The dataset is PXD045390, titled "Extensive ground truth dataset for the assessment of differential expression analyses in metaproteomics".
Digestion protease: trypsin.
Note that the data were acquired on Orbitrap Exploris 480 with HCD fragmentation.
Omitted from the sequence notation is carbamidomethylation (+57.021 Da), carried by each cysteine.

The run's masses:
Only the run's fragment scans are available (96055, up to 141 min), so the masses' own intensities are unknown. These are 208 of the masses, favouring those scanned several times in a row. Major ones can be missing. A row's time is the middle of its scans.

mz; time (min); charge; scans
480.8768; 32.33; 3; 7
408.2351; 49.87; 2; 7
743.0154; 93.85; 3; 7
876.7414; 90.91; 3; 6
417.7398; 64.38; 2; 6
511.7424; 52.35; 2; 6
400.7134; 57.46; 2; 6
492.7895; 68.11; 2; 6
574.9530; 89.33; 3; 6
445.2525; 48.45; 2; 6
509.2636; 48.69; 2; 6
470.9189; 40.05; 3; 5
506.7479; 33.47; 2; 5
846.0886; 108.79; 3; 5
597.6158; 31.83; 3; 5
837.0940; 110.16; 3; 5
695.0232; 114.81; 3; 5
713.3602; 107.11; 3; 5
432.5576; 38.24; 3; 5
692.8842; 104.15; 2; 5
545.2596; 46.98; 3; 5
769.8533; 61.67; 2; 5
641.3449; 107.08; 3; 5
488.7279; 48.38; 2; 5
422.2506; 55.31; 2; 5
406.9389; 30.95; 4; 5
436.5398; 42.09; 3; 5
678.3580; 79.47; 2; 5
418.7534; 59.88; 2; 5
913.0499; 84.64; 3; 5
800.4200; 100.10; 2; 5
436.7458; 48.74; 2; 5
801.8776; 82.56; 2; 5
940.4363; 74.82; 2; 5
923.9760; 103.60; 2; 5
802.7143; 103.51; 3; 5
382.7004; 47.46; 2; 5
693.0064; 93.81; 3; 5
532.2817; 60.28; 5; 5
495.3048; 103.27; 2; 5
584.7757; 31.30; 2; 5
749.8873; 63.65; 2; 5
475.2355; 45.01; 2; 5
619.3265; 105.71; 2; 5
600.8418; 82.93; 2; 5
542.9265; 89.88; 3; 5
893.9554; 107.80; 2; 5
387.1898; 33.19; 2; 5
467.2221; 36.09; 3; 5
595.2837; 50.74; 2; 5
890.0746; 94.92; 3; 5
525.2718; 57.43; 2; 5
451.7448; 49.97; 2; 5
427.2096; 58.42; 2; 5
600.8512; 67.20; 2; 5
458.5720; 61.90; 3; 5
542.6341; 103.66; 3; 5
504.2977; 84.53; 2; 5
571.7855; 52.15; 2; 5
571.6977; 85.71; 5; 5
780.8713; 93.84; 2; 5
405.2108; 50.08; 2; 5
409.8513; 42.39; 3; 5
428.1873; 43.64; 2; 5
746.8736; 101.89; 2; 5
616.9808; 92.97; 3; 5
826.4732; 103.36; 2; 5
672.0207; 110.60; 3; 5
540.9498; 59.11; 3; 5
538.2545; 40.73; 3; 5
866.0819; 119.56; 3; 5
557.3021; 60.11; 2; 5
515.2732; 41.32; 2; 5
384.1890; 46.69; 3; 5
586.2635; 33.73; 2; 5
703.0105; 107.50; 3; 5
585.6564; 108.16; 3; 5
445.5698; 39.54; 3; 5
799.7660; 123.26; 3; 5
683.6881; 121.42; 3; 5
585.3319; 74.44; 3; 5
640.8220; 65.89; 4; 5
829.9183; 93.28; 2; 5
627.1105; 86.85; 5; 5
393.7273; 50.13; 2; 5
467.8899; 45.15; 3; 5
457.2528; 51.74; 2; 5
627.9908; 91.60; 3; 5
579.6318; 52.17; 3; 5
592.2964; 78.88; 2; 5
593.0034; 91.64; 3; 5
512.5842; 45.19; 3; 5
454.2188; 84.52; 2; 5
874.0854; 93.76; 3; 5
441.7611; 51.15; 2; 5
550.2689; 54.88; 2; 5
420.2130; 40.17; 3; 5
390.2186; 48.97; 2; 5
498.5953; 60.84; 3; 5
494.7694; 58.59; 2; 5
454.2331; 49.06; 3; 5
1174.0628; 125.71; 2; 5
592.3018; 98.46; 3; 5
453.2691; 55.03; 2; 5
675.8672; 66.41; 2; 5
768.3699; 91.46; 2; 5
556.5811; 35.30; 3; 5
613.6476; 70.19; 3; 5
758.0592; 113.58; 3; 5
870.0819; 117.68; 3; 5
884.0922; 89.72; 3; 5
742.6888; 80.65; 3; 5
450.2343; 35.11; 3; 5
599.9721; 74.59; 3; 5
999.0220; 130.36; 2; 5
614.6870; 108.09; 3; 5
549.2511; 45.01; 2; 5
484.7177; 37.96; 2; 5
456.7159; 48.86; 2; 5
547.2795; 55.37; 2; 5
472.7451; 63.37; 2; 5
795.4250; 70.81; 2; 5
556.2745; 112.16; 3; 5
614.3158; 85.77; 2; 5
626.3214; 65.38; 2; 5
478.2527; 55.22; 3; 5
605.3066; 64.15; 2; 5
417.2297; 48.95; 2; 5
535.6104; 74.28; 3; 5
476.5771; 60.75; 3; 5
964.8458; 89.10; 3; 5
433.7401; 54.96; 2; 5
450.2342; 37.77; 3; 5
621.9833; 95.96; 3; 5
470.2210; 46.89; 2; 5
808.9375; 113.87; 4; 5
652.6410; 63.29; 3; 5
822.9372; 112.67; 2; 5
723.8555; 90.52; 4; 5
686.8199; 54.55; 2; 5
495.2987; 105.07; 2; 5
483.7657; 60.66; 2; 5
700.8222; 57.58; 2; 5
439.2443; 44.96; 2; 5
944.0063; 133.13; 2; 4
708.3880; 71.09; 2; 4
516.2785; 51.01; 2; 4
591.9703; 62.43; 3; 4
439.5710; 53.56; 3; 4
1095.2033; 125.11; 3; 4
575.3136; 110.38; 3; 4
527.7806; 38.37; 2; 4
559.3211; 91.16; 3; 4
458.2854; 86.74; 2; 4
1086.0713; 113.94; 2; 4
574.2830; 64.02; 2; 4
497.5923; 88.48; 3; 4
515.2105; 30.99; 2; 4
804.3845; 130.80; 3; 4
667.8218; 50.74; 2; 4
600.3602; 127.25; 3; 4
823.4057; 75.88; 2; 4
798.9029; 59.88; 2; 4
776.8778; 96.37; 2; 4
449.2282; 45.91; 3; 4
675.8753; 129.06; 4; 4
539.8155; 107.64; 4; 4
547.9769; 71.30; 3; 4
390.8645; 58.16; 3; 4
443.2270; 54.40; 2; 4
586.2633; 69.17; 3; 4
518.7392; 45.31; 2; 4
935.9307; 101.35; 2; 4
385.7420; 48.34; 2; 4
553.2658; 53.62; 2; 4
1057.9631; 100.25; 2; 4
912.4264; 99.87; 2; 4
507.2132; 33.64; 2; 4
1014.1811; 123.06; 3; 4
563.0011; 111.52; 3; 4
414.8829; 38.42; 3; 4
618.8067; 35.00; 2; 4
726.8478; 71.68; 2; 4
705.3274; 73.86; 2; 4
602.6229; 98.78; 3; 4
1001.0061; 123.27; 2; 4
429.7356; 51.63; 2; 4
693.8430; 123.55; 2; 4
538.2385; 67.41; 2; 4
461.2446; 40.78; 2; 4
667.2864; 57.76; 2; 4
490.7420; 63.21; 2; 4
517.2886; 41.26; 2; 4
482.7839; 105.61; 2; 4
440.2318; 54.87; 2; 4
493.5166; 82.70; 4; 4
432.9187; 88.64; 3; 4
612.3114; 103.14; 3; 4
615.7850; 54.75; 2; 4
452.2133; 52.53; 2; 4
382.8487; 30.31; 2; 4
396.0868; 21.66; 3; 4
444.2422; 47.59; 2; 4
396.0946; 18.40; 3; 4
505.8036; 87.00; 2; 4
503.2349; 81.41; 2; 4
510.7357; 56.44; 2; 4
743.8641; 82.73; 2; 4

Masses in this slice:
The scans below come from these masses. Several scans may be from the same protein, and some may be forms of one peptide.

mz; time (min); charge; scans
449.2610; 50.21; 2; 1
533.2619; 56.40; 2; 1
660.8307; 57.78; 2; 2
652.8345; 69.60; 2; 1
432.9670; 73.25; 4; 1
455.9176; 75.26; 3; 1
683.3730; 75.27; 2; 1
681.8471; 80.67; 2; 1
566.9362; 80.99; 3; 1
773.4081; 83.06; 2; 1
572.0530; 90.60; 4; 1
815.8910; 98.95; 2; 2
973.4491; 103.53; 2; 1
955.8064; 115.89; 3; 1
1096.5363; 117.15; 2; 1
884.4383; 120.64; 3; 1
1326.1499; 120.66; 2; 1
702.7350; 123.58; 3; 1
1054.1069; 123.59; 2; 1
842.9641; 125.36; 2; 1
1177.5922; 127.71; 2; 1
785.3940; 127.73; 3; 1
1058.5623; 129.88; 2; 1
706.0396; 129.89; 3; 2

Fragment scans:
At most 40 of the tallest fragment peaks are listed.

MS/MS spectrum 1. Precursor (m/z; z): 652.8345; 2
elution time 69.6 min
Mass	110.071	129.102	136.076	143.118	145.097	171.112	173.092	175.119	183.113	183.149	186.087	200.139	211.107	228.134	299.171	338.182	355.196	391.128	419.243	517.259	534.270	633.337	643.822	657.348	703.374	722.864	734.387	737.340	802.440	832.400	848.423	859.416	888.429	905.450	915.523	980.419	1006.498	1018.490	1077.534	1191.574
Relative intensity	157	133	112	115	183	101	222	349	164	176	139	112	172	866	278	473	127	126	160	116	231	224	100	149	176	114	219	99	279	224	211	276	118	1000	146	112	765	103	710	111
Top candidate: LNATGNTVDMLR (0.99)
Source protein: Glycine cleavage protein/aminomethyltransferase (pRL90255, Q1M8V5, Rhizobium johnstonii)
Fragment matches: y8+ at 905.450, b2+ at 228.134, y9+ at 1006.498, y10+ at 1077.534, y1+ at 175.119, b3+ at 299.171, y4+ at 534.270, y5+ at 633.337, int(AT) at 173.092, y6+ at 734.387, y7+ at 848.423, int(AT-CO) at 145.097, b2-NH3+ at 211.107, y3+ at 419.243, int(NA) at 186.087, y8-NH3+ at 888.429, a2+ at 200.139, y11+ at 1191.574, precursor-H2O++ at 643.822

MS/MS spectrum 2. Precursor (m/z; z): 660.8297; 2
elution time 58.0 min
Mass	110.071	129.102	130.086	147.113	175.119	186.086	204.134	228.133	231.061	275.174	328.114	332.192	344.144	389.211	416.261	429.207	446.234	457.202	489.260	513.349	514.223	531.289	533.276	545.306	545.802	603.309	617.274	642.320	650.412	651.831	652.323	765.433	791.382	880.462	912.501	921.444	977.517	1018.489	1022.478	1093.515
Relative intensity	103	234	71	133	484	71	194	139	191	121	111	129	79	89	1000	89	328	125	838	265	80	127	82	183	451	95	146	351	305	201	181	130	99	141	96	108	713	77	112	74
Compared with scan 1, this peptide measures about 15.99 Da heavier. The peaks in common include scan 1's b2+ and y1+. Moved by the same mass: that scan's y8+ to 921.444, y9+ to 1022.478, y10+ to 1093.515.
Top candidate: LNATGNTVDM[Oxidation]LR (0.90)
Source protein: Glycine cleavage protein/aminomethyltransferase (pRL90255, Q1M8V5, Rhizobium johnstonii)
Fragment matches: y1+ at 175.119, precursor-H2O++ at 651.831, precursor-NH3++ at 652.323, b2+ at 228.133, y9+ at 1022.478, y8+ at 921.444, y10+ at 1093.515

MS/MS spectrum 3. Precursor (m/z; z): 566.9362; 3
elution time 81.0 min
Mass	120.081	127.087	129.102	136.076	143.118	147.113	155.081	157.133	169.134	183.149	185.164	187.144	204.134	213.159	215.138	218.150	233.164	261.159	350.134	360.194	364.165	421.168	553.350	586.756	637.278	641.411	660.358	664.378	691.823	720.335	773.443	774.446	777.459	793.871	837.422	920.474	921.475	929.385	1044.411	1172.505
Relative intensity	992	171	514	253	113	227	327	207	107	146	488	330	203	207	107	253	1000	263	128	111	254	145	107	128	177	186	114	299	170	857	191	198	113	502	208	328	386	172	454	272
Top candidate: none found
Some peaks fit a peptide that may have been co-isolated: IFGPIKDYECLCGK (3+, m/z 567.28): y1+ at 147.113, y2+ at 204.134, b2+ at 261.159, y3+ at 364.165, y5+ at 637.278, y7+ at 929.385, y8+ at 1044.411, y9+ at 1172.505

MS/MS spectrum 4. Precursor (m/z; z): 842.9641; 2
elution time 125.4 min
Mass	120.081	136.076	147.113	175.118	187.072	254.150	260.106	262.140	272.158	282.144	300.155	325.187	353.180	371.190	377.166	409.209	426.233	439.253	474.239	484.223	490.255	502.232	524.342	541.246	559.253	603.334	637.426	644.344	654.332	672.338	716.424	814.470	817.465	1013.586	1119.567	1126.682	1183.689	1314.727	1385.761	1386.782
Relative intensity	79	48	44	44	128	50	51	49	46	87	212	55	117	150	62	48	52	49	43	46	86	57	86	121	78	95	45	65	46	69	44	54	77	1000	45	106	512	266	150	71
Top candidate: EGLAMGLPVTLLIDDK (0.99)
Source protein: Thiol:disulfide interchange protein (tlpA, Q1MB74, Rhizobium johnstonii)
Fragment matches: y9+ at 1013.586, y11+ at 1183.689, y12+ at 1314.727, b3+ at 300.155, b4+ at 371.190, y13+ at 1385.761, b2+ at 187.072, b6-H2O+ at 541.246, b4-H2O+ at 353.180, y10+ at 1126.682, y5+ at 603.334, b3-H2O+ at 282.144, y4+ at 490.255, int(PVTLL) at 524.342, b6+ at 559.253, y7+ at 817.465, b7+ at 672.338, a7+ at 644.344, y3+ at 377.166, b5+ at 502.232, int(AMG) at 260.106, y2+ at 262.140, b7-H2O+ at 654.332, a3+ at 272.158, b5-H2O+ at 484.223, int(PVTLLI) at 637.426, y6+ at 716.424, y1+ at 147.113, a5+ at 474.239

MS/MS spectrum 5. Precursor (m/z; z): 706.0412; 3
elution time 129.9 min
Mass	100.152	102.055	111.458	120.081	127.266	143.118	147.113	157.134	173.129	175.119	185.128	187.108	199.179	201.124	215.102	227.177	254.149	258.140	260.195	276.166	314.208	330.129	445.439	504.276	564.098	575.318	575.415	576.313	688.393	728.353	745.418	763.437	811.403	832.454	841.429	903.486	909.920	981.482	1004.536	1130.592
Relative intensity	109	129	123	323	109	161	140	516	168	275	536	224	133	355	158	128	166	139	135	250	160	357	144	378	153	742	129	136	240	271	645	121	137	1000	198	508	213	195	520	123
Top candidate: VDDLDGLIASLTASGIAVETR (0.99)
Source protein: VOC domain-containing protein (RL1210, Q1MK04, Rhizobium johnstonii)
Fragment matches: y8+ at 832.454, y5+ at 575.318, y7+ at 745.418, int(IA) at 185.128, y10+ at 1004.536, int(IA-CO) at 157.134, y9+ at 903.486, y4+ at 504.276, b3+ at 330.129, int(SL) at 201.124, y1+ at 175.119, b7+ at 728.353, y2+ at 276.166, y6+ at 688.393, a2+ at 187.108, b8+ at 841.429, b10-H2O+ at 981.482, int(SL-CO) at 173.129, b2+ at 215.102, int(LI-CO) at 199.179, immonium E at 102.055, int(LI) at 227.177

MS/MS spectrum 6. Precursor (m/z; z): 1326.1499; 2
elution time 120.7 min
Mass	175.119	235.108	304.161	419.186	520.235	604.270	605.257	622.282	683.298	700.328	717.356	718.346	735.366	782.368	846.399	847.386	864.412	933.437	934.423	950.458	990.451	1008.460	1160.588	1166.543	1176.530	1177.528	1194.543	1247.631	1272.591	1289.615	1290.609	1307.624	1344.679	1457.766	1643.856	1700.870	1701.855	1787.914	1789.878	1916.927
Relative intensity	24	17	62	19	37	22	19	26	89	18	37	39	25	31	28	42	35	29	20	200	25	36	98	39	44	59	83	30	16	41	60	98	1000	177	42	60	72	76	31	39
Top candidate: AYATNTLESGWIPSPLPAVYTDER (0.99)
Source protein: Glycine cleavage protein/aminomethyltransferase (pRL90255, Q1M8V5, Rhizobium johnstonii)
Fragment matches: y12+ at 1344.679, y8+ at 950.458, y13+ at 1457.766, b12+ at 1307.624, y10+ at 1160.588, y5+ at 683.298, b11+ at 1194.543, y16+ at 1787.914, b16+ at 1701.855, y2+ at 304.161, b12-H2O+ isotope at 1290.609, y15+ at 1700.870, b11-NH3+ at 1177.528, b11-H2O+ at 1176.530, b8-NH3+ at 847.386, y14+ at 1643.856, b12-H2O+ at 1289.615, a11+ at 1166.543, b7-NH3+ at 718.346, y17+ at 1916.927, y4+ at 520.235, b7-H2O+ at 717.356, b10+ at 1008.460, b8+ at 864.412, y6+ at 782.368, y11+ at 1247.631, b9-H2O+ at 933.437, b8-H2O+ at 846.399, b6+ at 622.282, b7+ at 735.366, b10-H2O+ at 990.451, y1+ at 175.119, b6-H2O+ at 604.270, b9-NH3+ at 934.423, y3+ at 419.186, b6-NH3+ at 605.257, b2+ at 235.108

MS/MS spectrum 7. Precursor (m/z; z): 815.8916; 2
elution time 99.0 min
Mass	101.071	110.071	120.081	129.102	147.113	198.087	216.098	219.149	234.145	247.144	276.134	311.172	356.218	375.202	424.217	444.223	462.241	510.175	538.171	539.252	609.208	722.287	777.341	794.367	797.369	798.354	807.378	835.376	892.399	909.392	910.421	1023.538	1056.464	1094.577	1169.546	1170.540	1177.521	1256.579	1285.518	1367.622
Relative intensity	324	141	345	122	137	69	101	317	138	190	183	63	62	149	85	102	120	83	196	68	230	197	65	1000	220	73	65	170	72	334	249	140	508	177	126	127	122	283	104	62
Top candidate: VFQSLFDPSADNYK (0.99)
Source protein: Glycine cleavage protein/aminomethyltransferase (pRL90255, Q1M8V5, Rhizobium johnstonii)
Fragment matches: y7+ at 794.367, y9+ at 1056.464, immonium F at 120.081, y8+ at 909.392, immonium Q at 101.071, a2+ at 219.149, y11+ at 1256.579, b2+ at 247.144, int(FQ) at 276.134, b3+ at 375.202, y1+ at 147.113, y10+ isotope at 1170.540, y10+ at 1169.546, y1-H2O+ at 129.102, b4-H2O+ at 444.223, int(QS) at 216.098, y3+ at 424.217, int(QS-H2O) at 198.087, precursor-NH3++ at 807.378, y7-NH3+ at 777.341, y12-NH3+ at 1367.622

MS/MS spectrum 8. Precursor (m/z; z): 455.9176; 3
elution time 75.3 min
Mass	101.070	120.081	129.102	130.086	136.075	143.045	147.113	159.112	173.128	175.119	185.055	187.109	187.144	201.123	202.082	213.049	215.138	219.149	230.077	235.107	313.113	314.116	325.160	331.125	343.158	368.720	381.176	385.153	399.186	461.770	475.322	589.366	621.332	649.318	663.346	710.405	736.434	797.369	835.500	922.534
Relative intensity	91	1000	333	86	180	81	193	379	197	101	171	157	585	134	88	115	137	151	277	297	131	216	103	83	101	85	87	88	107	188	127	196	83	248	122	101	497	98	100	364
Top candidate: DNTISVFNSLKK (0.99)
Source protein: Thiol:disulfide interchange protein (tlpA, Q1MB74, Rhizobium johnstonii)
Fragment matches: immonium F at 120.081, int(TI-CO) at 187.144, y6+ at 736.434, int(SV-CO) at 159.112, y8+ at 922.534, y1-H2O+ at 129.102, b2+ at 230.077, int(IS-CO) at 173.128, y5+ at 589.366, y1+ at 147.113, y8++ at 461.770, int(SV) at 187.109, int(TI) at 215.138, int(IS) at 201.123, b3-H2O+ at 313.113, y4+ at 475.322, b2-NH3+ at 213.049, y7+ at 835.500, a2+ at 202.082, y1-NH3+ at 130.086, y6++ at 368.720, b3+ at 331.125

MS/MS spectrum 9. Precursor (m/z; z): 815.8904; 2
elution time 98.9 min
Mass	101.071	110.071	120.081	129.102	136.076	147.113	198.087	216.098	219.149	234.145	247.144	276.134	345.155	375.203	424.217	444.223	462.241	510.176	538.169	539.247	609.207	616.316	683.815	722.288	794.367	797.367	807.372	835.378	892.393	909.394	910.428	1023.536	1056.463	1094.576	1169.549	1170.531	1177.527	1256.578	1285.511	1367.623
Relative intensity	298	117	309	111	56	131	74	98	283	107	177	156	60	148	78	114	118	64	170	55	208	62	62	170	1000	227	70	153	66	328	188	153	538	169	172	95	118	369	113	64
Same precursor as scan 7 and at about the same time. Recurring here: scan 7's b3+, y1+, y3+, y7+, y8+, y9+, y10+ and y11+.
Top candidate: VFQSLFDPSADNYK (0.99)
Source protein: Glycine cleavage protein/aminomethyltransferase (pRL90255, Q1M8V5, Rhizobium johnstonii)
Fragment matches: y7+ at 794.367, y9+ at 1056.463, y11+ at 1256.578, y8+ at 909.394, immonium F at 120.081, immonium Q at 101.071, a2+ at 219.149, b2+ at 247.144, y10+ at 1169.549, int(FQ) at 276.134, b3+ at 375.203, y1+ at 147.113, b4-H2O+ at 444.223, y1-H2O+ at 129.102, int(QS) at 216.098, y3+ at 424.217, int(QS-H2O) at 198.087, precursor-NH3++ at 807.372, y12-NH3+ at 1367.623, y12-H2O++ at 683.815, immonium Y at 136.076, y4+ at 539.247

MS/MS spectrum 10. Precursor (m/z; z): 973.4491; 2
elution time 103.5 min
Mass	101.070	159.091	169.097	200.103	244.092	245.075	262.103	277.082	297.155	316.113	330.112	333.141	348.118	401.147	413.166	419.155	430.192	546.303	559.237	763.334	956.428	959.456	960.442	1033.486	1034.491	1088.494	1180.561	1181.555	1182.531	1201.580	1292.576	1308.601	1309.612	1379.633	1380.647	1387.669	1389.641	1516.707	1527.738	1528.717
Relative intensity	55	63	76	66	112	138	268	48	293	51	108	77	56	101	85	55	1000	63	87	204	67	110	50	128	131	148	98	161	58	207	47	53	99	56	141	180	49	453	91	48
Top candidate: IHDPEGNPVELWEPAQD (0.99)
Source protein: VOC domain-containing protein (RL1210, Q1MK04, Rhizobium johnstonii)
Fragment matches: y4+ at 430.192, b13+ at 1516.707, int(PAQ) at 297.155, y2+ at 262.103, b11+ at 1201.580, b7+ at 763.334, b12+ at 1387.669, b10+ at 1088.494, y2-NH3+ at 245.075, y2-H2O+ at 244.092, b9+ at 959.456, y5+ at 559.237, y4-NH3+ at 413.166, y3+ at 333.141, int(PA) at 169.097, int(AQ) at 200.103, immonium W at 159.091, immonium Q at 101.070, y3-NH3+ at 316.113

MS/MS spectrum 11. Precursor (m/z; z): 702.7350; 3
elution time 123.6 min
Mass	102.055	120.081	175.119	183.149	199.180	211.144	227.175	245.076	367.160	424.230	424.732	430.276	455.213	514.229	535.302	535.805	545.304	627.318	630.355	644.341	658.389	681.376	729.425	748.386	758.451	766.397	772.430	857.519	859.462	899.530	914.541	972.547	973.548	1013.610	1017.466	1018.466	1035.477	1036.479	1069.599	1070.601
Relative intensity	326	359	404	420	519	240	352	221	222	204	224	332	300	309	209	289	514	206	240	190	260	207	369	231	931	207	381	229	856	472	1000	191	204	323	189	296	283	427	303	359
Top candidate: GAATLLPLNDQLGIVDLNIR (0.60)
Source protein: Transmembrane dehydrogenase/oxidoreductase (RL3838, Q1MCK2, Rhizobium johnstonii), if the peptide is right
Fragment matches: y8+ at 899.530, y1+ at 175.119, y6+ at 729.425, y5+ at 630.355
Apparently also in the isolation window: ILPEEVPLTVVGVGSNILVR (3+, m/z 702.08): b2+ at 227.175, y7+ at 758.451, y8+ at 857.519, y9+ at 914.541, y10+ at 1013.610

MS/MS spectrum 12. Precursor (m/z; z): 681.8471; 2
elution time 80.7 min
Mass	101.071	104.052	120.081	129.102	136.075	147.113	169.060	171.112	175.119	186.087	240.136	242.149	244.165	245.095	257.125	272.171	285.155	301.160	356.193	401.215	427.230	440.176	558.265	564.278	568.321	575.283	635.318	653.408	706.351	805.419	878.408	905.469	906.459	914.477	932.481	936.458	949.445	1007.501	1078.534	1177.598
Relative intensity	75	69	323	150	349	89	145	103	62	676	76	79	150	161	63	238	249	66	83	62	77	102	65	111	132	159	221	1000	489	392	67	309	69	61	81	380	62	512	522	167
Top candidate: GQVAAMVAAYEPR (0.99)
Source protein: Thiol:disulfide interchange protein (tlpA, Q1MB74, Rhizobium johnstonii)
Fragment matches: b2+ at 186.087, y10+ at 1078.534, y9+ at 1007.501, y6+ at 706.351, y7+ at 805.419, y8+ at 936.458, immonium Y at 136.075, b3+ at 285.155, y2+ at 272.171, y5+ at 635.318, y11+ at 1177.598, b2-NH3+ at 169.060, y4+ at 564.278, int(VA) at 171.112, b4+ at 356.193, int(VAA) at 242.149, b5+ at 427.230, immonium Q at 101.071, immonium M at 104.052, b6+ at 558.265, y1+ at 175.119, y3+ at 401.215

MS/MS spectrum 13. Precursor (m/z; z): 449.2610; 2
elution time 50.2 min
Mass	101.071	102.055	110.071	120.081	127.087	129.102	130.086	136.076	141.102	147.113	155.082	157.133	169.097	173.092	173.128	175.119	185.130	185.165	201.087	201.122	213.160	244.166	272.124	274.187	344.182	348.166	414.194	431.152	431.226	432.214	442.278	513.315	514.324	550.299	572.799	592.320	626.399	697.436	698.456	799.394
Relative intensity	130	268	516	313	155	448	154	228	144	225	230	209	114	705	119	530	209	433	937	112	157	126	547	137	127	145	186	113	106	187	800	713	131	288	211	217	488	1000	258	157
Top candidate: AEALAPAVR (0.99)
Source protein: Nodulation protein D (nodD, P04681, Rhizobium leguminosarum)
Fragment matches: y7+ at 697.436, b2+ at 201.087, y4+ at 442.278, y5+ at 513.315, a2+ at 173.092, b3+ at 272.124, y1+ at 175.119, y6+ at 626.399, immonium E at 102.055, int(AL-CO) at 157.133, int(AL) at 185.130, int(AP-CO) at 141.102, y2+ at 274.187, int(AP) at 169.097

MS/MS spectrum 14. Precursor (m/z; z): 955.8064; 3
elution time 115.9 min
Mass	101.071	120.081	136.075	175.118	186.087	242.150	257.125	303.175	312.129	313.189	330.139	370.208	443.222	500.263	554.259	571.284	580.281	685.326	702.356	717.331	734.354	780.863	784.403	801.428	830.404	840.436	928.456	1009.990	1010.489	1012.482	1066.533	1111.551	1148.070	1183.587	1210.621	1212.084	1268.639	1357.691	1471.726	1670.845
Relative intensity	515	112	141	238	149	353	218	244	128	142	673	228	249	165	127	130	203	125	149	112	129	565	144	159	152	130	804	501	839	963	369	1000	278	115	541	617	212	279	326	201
Top candidate: NSQIGAYIYPVVPPEFSNWRDEQR (0.90)
Source protein: Glycine cleavage protein/aminomethyltransferase (pRL90255, Q1M8V5, Rhizobium johnstonii)
Fragment matches: b9+ at 1010.489, y15++ at 928.456, b3+ at 330.139, y20++ at 1212.084, y12++ at 780.863, immonium Q at 101.071, y16++ at 1009.990, y17++ at 1066.533, y18++ at 1148.070, b4+ at 443.222, y2+ at 303.175, y1+ at 175.118, int(QIGA) at 370.208, y21++ at 1268.639, y13++ at 830.404, immonium Y at 136.075, b6+ at 571.284, b7+ at 734.354, b3-H2O+ at 312.129, b6-NH3+ at 554.259, y5-H2O+ at 685.326, y19++ at 1183.587, immonium F at 120.081, b7-NH3+ at 717.331
Apparently also in the isolation window: LQAQNFVVGDFINYGAR (2+, m/z 956.49): b2+ at 242.150, b3+ at 313.189, y5+ at 580.281, b6+ at 702.356, b7+ at 801.428, y7+ at 840.436, y9+ at 1012.482, y10+ at 1111.551, y11+ at 1210.621, y12+ at 1357.691, y13+ at 1471.726

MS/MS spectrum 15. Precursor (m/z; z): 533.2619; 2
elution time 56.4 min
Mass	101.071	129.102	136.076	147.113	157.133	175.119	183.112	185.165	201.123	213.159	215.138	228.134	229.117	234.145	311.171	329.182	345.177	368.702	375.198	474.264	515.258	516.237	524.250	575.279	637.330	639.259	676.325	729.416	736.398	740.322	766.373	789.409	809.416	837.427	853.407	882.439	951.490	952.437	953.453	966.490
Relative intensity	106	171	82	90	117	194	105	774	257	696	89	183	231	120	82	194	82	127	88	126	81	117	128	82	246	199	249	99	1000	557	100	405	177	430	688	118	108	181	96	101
Top candidate: LDAEYVAER (0.99)
Source protein: Transmembrane dehydrogenase/oxidoreductase (RL3838, Q1MCK2, Rhizobium johnstonii)
Fragment matches: a2+ at 201.123, y5+ at 637.330, b2+ at 229.117, y1+ at 175.119, y8+ at 952.437, y4+ at 474.264, y6+ at 766.373, y3+ at 375.198, immonium Y at 136.076
Apparently also in the isolation window: VLLTDTTM[Oxidation]R (2+, m/z 533.29): b2+ at 213.159, y4+ at 524.250, y6+ at 740.322, y7+ at 853.407, y8+ at 966.490

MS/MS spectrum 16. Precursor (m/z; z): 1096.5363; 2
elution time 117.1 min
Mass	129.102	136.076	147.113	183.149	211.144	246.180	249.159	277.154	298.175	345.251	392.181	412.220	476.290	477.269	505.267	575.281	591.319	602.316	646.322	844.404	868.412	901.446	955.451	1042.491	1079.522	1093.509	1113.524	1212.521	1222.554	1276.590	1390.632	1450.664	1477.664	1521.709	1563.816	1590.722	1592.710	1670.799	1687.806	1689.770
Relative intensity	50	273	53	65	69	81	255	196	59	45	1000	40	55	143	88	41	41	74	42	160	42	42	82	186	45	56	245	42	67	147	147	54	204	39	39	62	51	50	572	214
Top candidate: YIDLPLSNYASSNYDMVVK (0.99)
Source protein: Glycine cleavage protein/aminomethyltransferase (pRL90255, Q1M8V5, Rhizobium johnstonii)
Fragment matches: b3+ at 392.181, y15+ at 1687.806, immonium Y at 136.076, a2+ at 249.159, y10+ at 1113.524, y13+ at 1477.664, b2+ at 277.154, y9+ at 1042.491, y15++ at 844.404, y11+ at 1276.590, y12+ at 1390.632, a4+ at 477.269, b4+ at 505.267, y8+ at 955.451, y2+ at 246.180, b5+ at 602.316, int(LP) at 211.144, int(LP-CO) at 183.149, y14+ at 1590.722, int(PLS) at 298.175, y4+ at 476.290, y1+ at 147.113, y1-H2O+ at 129.102, y15-NH3+ at 1670.799, y3+ at 345.251, b9+ at 1079.522, int(PLSNYA) at 646.322, y7+ at 868.412, y5+ at 591.319, int(PLSNY) at 575.281, int(PLSN) at 412.220
Apparently also in the isolation window: MKDLNAADIEGAMAMIEGSAR (2+, m/z 1097.51): y11+ at 1093.509, y12+ at 1222.554, y14+ at 1450.664, y15+ at 1521.709

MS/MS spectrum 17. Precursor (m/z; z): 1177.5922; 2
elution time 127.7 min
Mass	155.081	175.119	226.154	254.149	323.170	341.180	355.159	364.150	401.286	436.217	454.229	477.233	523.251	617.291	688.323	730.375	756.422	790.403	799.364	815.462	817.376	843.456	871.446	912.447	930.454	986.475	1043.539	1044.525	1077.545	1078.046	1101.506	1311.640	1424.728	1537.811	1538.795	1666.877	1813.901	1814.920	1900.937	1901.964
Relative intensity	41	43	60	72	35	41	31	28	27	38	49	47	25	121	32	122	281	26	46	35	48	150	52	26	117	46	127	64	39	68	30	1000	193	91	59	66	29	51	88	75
Top candidate: EAPGVSFELLPLDDDPEELLR (0.99)
Source protein: Nodulation protein D (nodD, P04681, Rhizobium leguminosarum)
Fragment matches: y11+ at 1311.640, y6+ at 756.422, y12+ at 1424.728, b10+ at 1043.539, int(PGVSFE) at 617.291, b9+ at 930.454, y13+ at 1537.811, y16+ at 1900.937, int(PGV) at 254.149, y19++ isotope at 1078.046, y14+ at 1666.877, y7+ at 871.446, b5+ at 454.229, b8+ at 817.376, int(SFEL) at 477.233, b8-H2O+ at 799.364, y8+ at 986.475, y1+ at 175.119, int(PGVS) at 341.180, int(PG) at 155.081, y19++ at 1077.545, b5-H2O+ at 436.217, b7+ at 688.323, b4+ at 355.159, y9+ at 1101.506, y15+ at 1813.901, int(SFE) at 364.150, y3+ at 401.286, b9-H2O+ at 912.447, b6-H2O+ at 523.251

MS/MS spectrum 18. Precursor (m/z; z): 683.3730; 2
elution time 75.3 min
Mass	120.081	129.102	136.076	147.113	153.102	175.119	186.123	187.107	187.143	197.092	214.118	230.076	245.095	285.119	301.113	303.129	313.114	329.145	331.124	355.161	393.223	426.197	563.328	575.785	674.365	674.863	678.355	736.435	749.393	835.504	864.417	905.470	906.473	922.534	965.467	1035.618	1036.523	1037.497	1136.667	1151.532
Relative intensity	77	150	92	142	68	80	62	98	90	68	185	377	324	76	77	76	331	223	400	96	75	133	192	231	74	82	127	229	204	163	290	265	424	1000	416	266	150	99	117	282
Same neutral mass as scan 8, in a different charge state and at about the same time. The peaks in common include that scan's b2+, b3+, y1+, y6+, y7+ and y8+.
Top candidate: DNTISVFNSLKK (0.99)
Source protein: Thiol:disulfide interchange protein (tlpA, Q1MB74, Rhizobium johnstonii)
Fragment matches: y8+ at 922.534, b3+ at 331.124, b2+ at 230.076, b3-H2O+ at 313.114, y9+ at 1035.618, y6+ at 736.435, y7+ at 835.504, y1-H2O+ at 129.102, y1+ at 147.113, b4-H2O+ at 426.197, y10+ at 1136.667, int(SV) at 187.107, precursor-NH3++ at 674.863, immonium F at 120.081, a3+ at 303.129, precursor-H2O++ at 674.365
Apparently also in the isolation window: VNDATDADGLFAR (2+, m/z 682.83): y1+ at 175.119, b2+ at 214.118, b3+ at 329.145, y3+ at 393.223, y5+ at 563.328, y6+ at 678.355, y7+ at 749.393, y8+ at 864.417, y9+ at 965.467, y11+ at 1151.532

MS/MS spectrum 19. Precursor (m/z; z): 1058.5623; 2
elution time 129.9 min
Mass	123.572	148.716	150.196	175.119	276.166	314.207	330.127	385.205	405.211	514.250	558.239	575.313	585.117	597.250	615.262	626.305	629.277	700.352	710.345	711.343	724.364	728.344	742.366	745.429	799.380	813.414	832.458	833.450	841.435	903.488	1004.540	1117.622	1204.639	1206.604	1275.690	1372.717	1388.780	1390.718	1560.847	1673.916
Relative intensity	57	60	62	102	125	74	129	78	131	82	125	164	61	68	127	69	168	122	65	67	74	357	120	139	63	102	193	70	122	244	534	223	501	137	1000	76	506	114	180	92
Same neutral mass as scan 5, in a different charge state and at about the same time. Recurring here: scan 5's b8+, y1+, y2+, y5+, y7+, y8+, y9+ and y10+.
Top candidate: VDDLDGLIASLTASGIAVETR (0.99)
Source protein: VOC domain-containing protein (RL1210, Q1MK04, Rhizobium johnstonii)
Fragment matches: y13+ at 1275.690, y10+ at 1004.540, y14+ at 1388.780, y12+ at 1204.639, b7+ at 728.344, y9+ at 903.488, y11+ at 1117.622, y8+ at 832.458, y5+ at 575.313, y7+ at 745.429, y3+ at 405.211, b3+ at 330.127, b6+ at 615.262, y2+ at 276.166, b5+ at 558.239, b8+ at 841.435, a7+ at 700.352, y1+ at 175.119, y17+ at 1673.916, b6-H2O+ at 597.250, b7-H2O+ at 710.345

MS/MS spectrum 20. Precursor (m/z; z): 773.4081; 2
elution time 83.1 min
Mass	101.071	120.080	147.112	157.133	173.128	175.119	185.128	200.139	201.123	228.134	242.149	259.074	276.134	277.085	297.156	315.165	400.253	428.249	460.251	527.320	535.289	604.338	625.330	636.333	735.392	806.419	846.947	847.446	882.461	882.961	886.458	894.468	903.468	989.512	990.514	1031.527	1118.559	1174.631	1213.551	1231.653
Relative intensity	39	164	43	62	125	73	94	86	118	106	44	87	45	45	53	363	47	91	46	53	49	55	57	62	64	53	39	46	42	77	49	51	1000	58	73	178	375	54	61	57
Top candidate: SINLSQPAMSAAISR (0.98)
Source protein: Nodulation protein D (nodD, P04681, Rhizobium leguminosarum)
Fragment matches: y9+ at 903.468, y11+ at 1118.559, b3+ at 315.165, y10+ at 1031.527, a2+ at 173.128, b2+ at 201.123, int(IN) at 228.134, int(AI) at 185.128, b4+ at 428.249, int(IN-CO) at 200.139, y1+ at 175.119, int(AI-CO) at 157.133, b6-H2O+ at 625.330, y12+ at 1231.653, y6+ at 604.338, y8+ at 806.419, b3-H2O+ at 297.156, a4+ at 400.253, immonium Q at 101.071

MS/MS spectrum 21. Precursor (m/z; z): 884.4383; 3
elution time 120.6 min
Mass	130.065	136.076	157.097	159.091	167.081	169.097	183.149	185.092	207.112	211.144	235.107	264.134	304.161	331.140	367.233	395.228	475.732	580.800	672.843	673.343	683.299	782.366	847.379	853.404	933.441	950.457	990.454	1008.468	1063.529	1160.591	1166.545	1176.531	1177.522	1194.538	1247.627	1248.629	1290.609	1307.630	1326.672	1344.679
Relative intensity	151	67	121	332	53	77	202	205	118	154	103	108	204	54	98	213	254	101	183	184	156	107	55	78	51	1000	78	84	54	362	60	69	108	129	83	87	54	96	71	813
Same neutral mass as scan 6, at another charge and at about the same time. The peaks in common include scan 6's b12+, y2+, y5+, y6+, y8+, y10+, y11+ and y12+.
Top candidate: AYATNTLESGWIPSPLPAVYTDER (0.99)
Source protein: Glycine cleavage protein/aminomethyltransferase (pRL90255, Q1M8V5, Rhizobium johnstonii)
Fragment matches: y8+ at 950.457, y12+ at 1344.679, y10+ at 1160.591, immonium W at 159.091, y8++ at 475.732, int(IPSP) at 395.228, int(PS) at 185.092, y2+ at 304.161, int(IP-CO) at 183.149, y12++ isotope at 673.343, y12++ at 672.843, y5+ at 683.299, int(IP) at 211.144, b11+ at 1194.538, int(PS-CO) at 157.097, a2+ at 207.112, b11-NH3+ at 1177.522, y6+ at 782.366, b2+ at 235.107, y10++ at 580.800, b12+ at 1307.630, y11+ isotope at 1248.629, b10+ at 1008.468, y11+ at 1247.627, y7+ at 853.404, b10-H2O+ at 990.454, int(PA) at 169.097, y12-H2O+ at 1326.672, b11-H2O+ at 1176.531, immonium Y at 136.076, a11+ at 1166.545, b8-NH3+ at 847.379, int(SGW) at 331.140, int(PS-H2O) at 167.081

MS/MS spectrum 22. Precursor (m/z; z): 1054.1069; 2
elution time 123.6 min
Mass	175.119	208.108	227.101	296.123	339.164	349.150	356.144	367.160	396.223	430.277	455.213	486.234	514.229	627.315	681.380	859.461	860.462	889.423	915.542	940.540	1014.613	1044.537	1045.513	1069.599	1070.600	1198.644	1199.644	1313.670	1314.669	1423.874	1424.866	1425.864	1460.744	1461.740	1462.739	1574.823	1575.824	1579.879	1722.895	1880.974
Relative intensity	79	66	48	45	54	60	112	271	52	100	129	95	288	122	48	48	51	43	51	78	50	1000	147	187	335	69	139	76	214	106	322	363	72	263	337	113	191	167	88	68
Top candidate: GAATLLPLNDQLGIVDLNIR picked at isotope +1 (0.55); alternatively TPRLTNTVLRMPPVTAALR (0.15)
Another sequence also explains some of the peaks.
Source protein: Transmembrane dehydrogenase/oxidoreductase (RL3838, Q1MCK2, Rhizobium johnstonii), if the peptide is right
Fragment matches for the leading candidate: b16-NH3+ isotope at 1575.824, y14+ at 1579.879, b16-NH3+ at 1574.823, y1+ at 175.119, b5-H2O+ at 396.223

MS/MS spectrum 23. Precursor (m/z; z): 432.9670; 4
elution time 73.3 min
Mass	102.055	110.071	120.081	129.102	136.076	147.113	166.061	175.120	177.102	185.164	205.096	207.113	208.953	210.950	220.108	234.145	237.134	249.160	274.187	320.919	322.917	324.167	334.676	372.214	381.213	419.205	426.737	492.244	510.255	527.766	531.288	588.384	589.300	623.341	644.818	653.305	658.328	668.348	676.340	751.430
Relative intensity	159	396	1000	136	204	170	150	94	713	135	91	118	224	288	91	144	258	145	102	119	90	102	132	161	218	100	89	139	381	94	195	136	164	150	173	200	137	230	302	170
Top candidate: GFVHSFSDALHQEVR (0.99)
Source protein: Transmembrane dehydrogenase/oxidoreductase (RL3838, Q1MCK2, Rhizobium johnstonii)
Fragment matches: immonium F at 120.081, a2+ at 177.102, immonium H at 110.071, int(VH) at 237.134, y5+ at 668.348, y4+ at 531.288, y11++ at 644.818, immonium E at 102.055, y5++ at 334.676, int(VHS) at 324.167, y2+ at 274.187, y9++ at 527.766, y1+ at 175.120, b2+ at 205.096, y7++ at 426.737
Apparently also in the isolation window: FRDLGSLEFSK (3+, m/z 433.56): y1+ at 147.113, y2+ at 234.145, y3+ at 381.213, b3+ at 419.205, y4+ at 510.255, y5+ at 623.341, b6+ at 676.340

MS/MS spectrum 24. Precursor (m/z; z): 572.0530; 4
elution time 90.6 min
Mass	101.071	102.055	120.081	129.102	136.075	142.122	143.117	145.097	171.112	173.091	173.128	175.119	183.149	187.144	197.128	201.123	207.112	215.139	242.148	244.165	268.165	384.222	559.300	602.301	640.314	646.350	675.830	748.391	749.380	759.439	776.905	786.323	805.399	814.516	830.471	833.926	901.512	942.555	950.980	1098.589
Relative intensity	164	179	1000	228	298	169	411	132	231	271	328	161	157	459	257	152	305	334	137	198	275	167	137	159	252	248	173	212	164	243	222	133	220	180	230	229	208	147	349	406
Top candidate: LTAVSFNGPDGKPLTLDHFAGK (0.90)
Source protein: Thiol:disulfide interchange protein (tlpA, Q1MB74, Rhizobium johnstonii)
Fragment matches: immonium F at 120.081, a2+ at 187.144, y10+ at 1098.589, y18++ at 950.980, b2+ at 215.139, b3-H2O+ at 268.165, b2-H2O+ at 197.128, y16++ at 833.926, y1-H2O+ at 129.102, y15++ at 776.905, y14++ at 748.391, y5+ at 559.300
Apparently also in the isolation window: AGIAAIEAITGR (2+, m/z 571.83): y1+ at 175.119, b3+ at 242.148, b5+ at 384.222, y6+ at 646.350, y8+ at 830.471, y9+ at 901.512

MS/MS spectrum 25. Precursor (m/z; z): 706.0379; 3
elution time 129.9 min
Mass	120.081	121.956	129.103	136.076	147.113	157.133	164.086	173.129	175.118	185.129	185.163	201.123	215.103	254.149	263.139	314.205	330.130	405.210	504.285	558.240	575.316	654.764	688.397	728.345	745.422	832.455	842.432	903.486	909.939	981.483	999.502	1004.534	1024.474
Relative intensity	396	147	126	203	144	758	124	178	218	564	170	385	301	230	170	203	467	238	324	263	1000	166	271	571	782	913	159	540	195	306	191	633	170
Same precursor as scan 5 and at about the same time. The peaks in common include scan 5's y1+, y4+, y5+, y6+, y7+, y8+, y9+ and y10+.
Top candidate: VDDLDGLIASLTASGIAVETR (0.90)
Source protein: VOC domain-containing protein (RL1210, Q1MK04, Rhizobium johnstonii)
Fragment matches: y5+ at 575.316, y8+ at 832.455, y7+ at 745.422, int(IA-CO) at 157.133, y10+ at 1004.534, b7+ at 728.345, int(IA) at 185.129, y9+ at 903.486, b3+ at 330.130, int(SL) at 201.123, y4+ at 504.285, b10-H2O+ at 981.483, b2+ at 215.103, y6+ at 688.397, b5+ at 558.240, y3+ at 405.210, y1+ at 175.118, b10+ at 999.502, int(SL-CO) at 173.129

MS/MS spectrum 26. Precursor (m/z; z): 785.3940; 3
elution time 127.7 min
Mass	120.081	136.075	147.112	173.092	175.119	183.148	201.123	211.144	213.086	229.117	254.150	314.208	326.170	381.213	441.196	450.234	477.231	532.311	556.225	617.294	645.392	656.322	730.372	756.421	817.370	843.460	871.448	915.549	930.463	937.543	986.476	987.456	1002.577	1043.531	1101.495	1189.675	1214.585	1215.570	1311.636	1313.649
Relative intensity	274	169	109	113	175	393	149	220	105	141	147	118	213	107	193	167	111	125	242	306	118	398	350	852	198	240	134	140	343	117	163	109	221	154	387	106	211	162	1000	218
Same neutral mass as scan 17, in a different charge state and at about the same time. Shared peaks include scan 17's b9+, b10+, y1+, y6+, y7+, y8+, y9+ and y11+.
Top candidate: EAPGVSFELLPLDDDPEELLR (0.90)
Source protein: Nodulation protein D (nodD, P04681, Rhizobium leguminosarum)
Fragment matches: y11+ at 1311.636, y6+ at 756.421, y11++ at 656.322, int(LP-CO) at 183.148, y9+ at 1101.495, b9+ at 930.463, int(PGVSFE) at 617.294, immonium F at 120.081, int(PLDDD) at 556.225, int(LP) at 211.144, int(PLD) at 326.170, y10+ at 1214.585, b8+ at 817.370, int(PLDD) at 441.196, y1+ at 175.119, y8+ at 986.476, b10+ at 1043.531, int(LD-CO) at 201.123, int(PGV) at 254.150, int(LD) at 229.117, y7+ at 871.448, a2+ at 173.092, int(SFEL) at 477.231, int(DP) at 213.086

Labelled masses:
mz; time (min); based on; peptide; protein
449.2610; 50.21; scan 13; AEALAPAVR; nodD
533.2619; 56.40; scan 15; LDAEYVAER; Transmembrane dehydrogenase/oxidoreductase (Q1MCK2)
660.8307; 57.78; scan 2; LNATGNTVDM[Oxidation]LR; Glycine cleavage protein/aminomethyltransferase (Q1M8V5)
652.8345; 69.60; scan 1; LNATGNTVDMLR; Glycine cleavage protein/aminomethyltransferase (Q1M8V5)
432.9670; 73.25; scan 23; GFVHSFSDALHQEVR; Transmembrane dehydrogenase/oxidoreductase (Q1MCK2)
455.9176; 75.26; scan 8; DNTISVFNSLKK; tlpA
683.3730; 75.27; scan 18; DNTISVFNSLKK; tlpA
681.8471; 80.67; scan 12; GQVAAMVAAYEPR; tlpA
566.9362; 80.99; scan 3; not assigned; -
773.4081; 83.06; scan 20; SINLSQPAMSAAISR; nodD
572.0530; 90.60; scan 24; LTAVSFNGPDGKPLTLDHFAGK; tlpA
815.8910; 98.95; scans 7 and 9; VFQSLFDPSADNYK; Glycine cleavage protein/aminomethyltransferase (Q1M8V5)
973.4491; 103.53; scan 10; IHDPEGNPVELWEPAQD; VOC domain-containing protein (Q1MK04)
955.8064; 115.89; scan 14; NSQIGAYIYPVVPPEFSNWRDEQR; Glycine cleavage protein/aminomethyltransferase (Q1M8V5)
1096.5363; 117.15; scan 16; YIDLPLSNYASSNYDMVVK; Glycine cleavage protein/aminomethyltransferase (Q1M8V5)
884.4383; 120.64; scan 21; AYATNTLESGWIPSPLPAVYTDER; Glycine cleavage protein/aminomethyltransferase (Q1M8V5)
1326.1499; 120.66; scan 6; AYATNTLESGWIPSPLPAVYTDER; Glycine cleavage protein/aminomethyltransferase (Q1M8V5)
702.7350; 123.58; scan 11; GAATLLPLNDQLGIVDLNIR (uncertain); Transmembrane dehydrogenase/oxidoreductase (Q1MCK2), if the peptide is right
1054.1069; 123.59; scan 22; GAATLLPLNDQLGIVDLNIR picked at isotope +1 (uncertain); Transmembrane dehydrogenase/oxidoreductase (Q1MCK2), if the peptide is right
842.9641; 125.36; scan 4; EGLAMGLPVTLLIDDK; tlpA
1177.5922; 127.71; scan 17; EAPGVSFELLPLDDDPEELLR; nodD
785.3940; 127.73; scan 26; EAPGVSFELLPLDDDPEELLR; nodD
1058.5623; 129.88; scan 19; VDDLDGLIASLTASGIAVETR; VOC domain-containing protein (Q1MK04)
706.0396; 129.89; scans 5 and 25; VDDLDGLIASLTASGIAVETR; VOC domain-containing protein (Q1MK04)

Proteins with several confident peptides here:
- Scans 1, 2, 6, 7, 9, 14, 16 and 21: 5 peptides of Glycine cleavage protein/aminomethyltransferase (pRL90255, Q1M8V5, Rhizobium johnstonii). These scans cover residues 10-45, 245-268 and 348-380 of its 467 residues.
- Scans 4, 8, 12, 18 and 24: 4 peptides of Thiol:disulfide interchange protein (tlpA, Q1MB74, Rhizobium johnstonii). These scans cover residues 65-77, 79-100 and 165-192 of its 220 residues.
- Scans 5, 10, 19 and 25: 2 peptides of VOC domain-containing protein (RL1210, Q1MK04, Rhizobium johnstonii). These scans cover residues 97-117 and 130-146 of its 146 residues.
- Scans 13, 17, 20 and 26: 3 peptides of Nodulation protein D (nodD, P04681, Rhizobium leguminosarum). These scans cover residues 29-43, 66-74 and 122-142 of its 303 residues.
- Scans 15 and 23: 2 peptides of Transmembrane dehydrogenase/oxidoreductase (RL3838, Q1MCK2, Rhizobium johnstonii). These scans cover residues 162-176 and 212-220 of its 266 residues. Scans 11 and 22 may belong here too.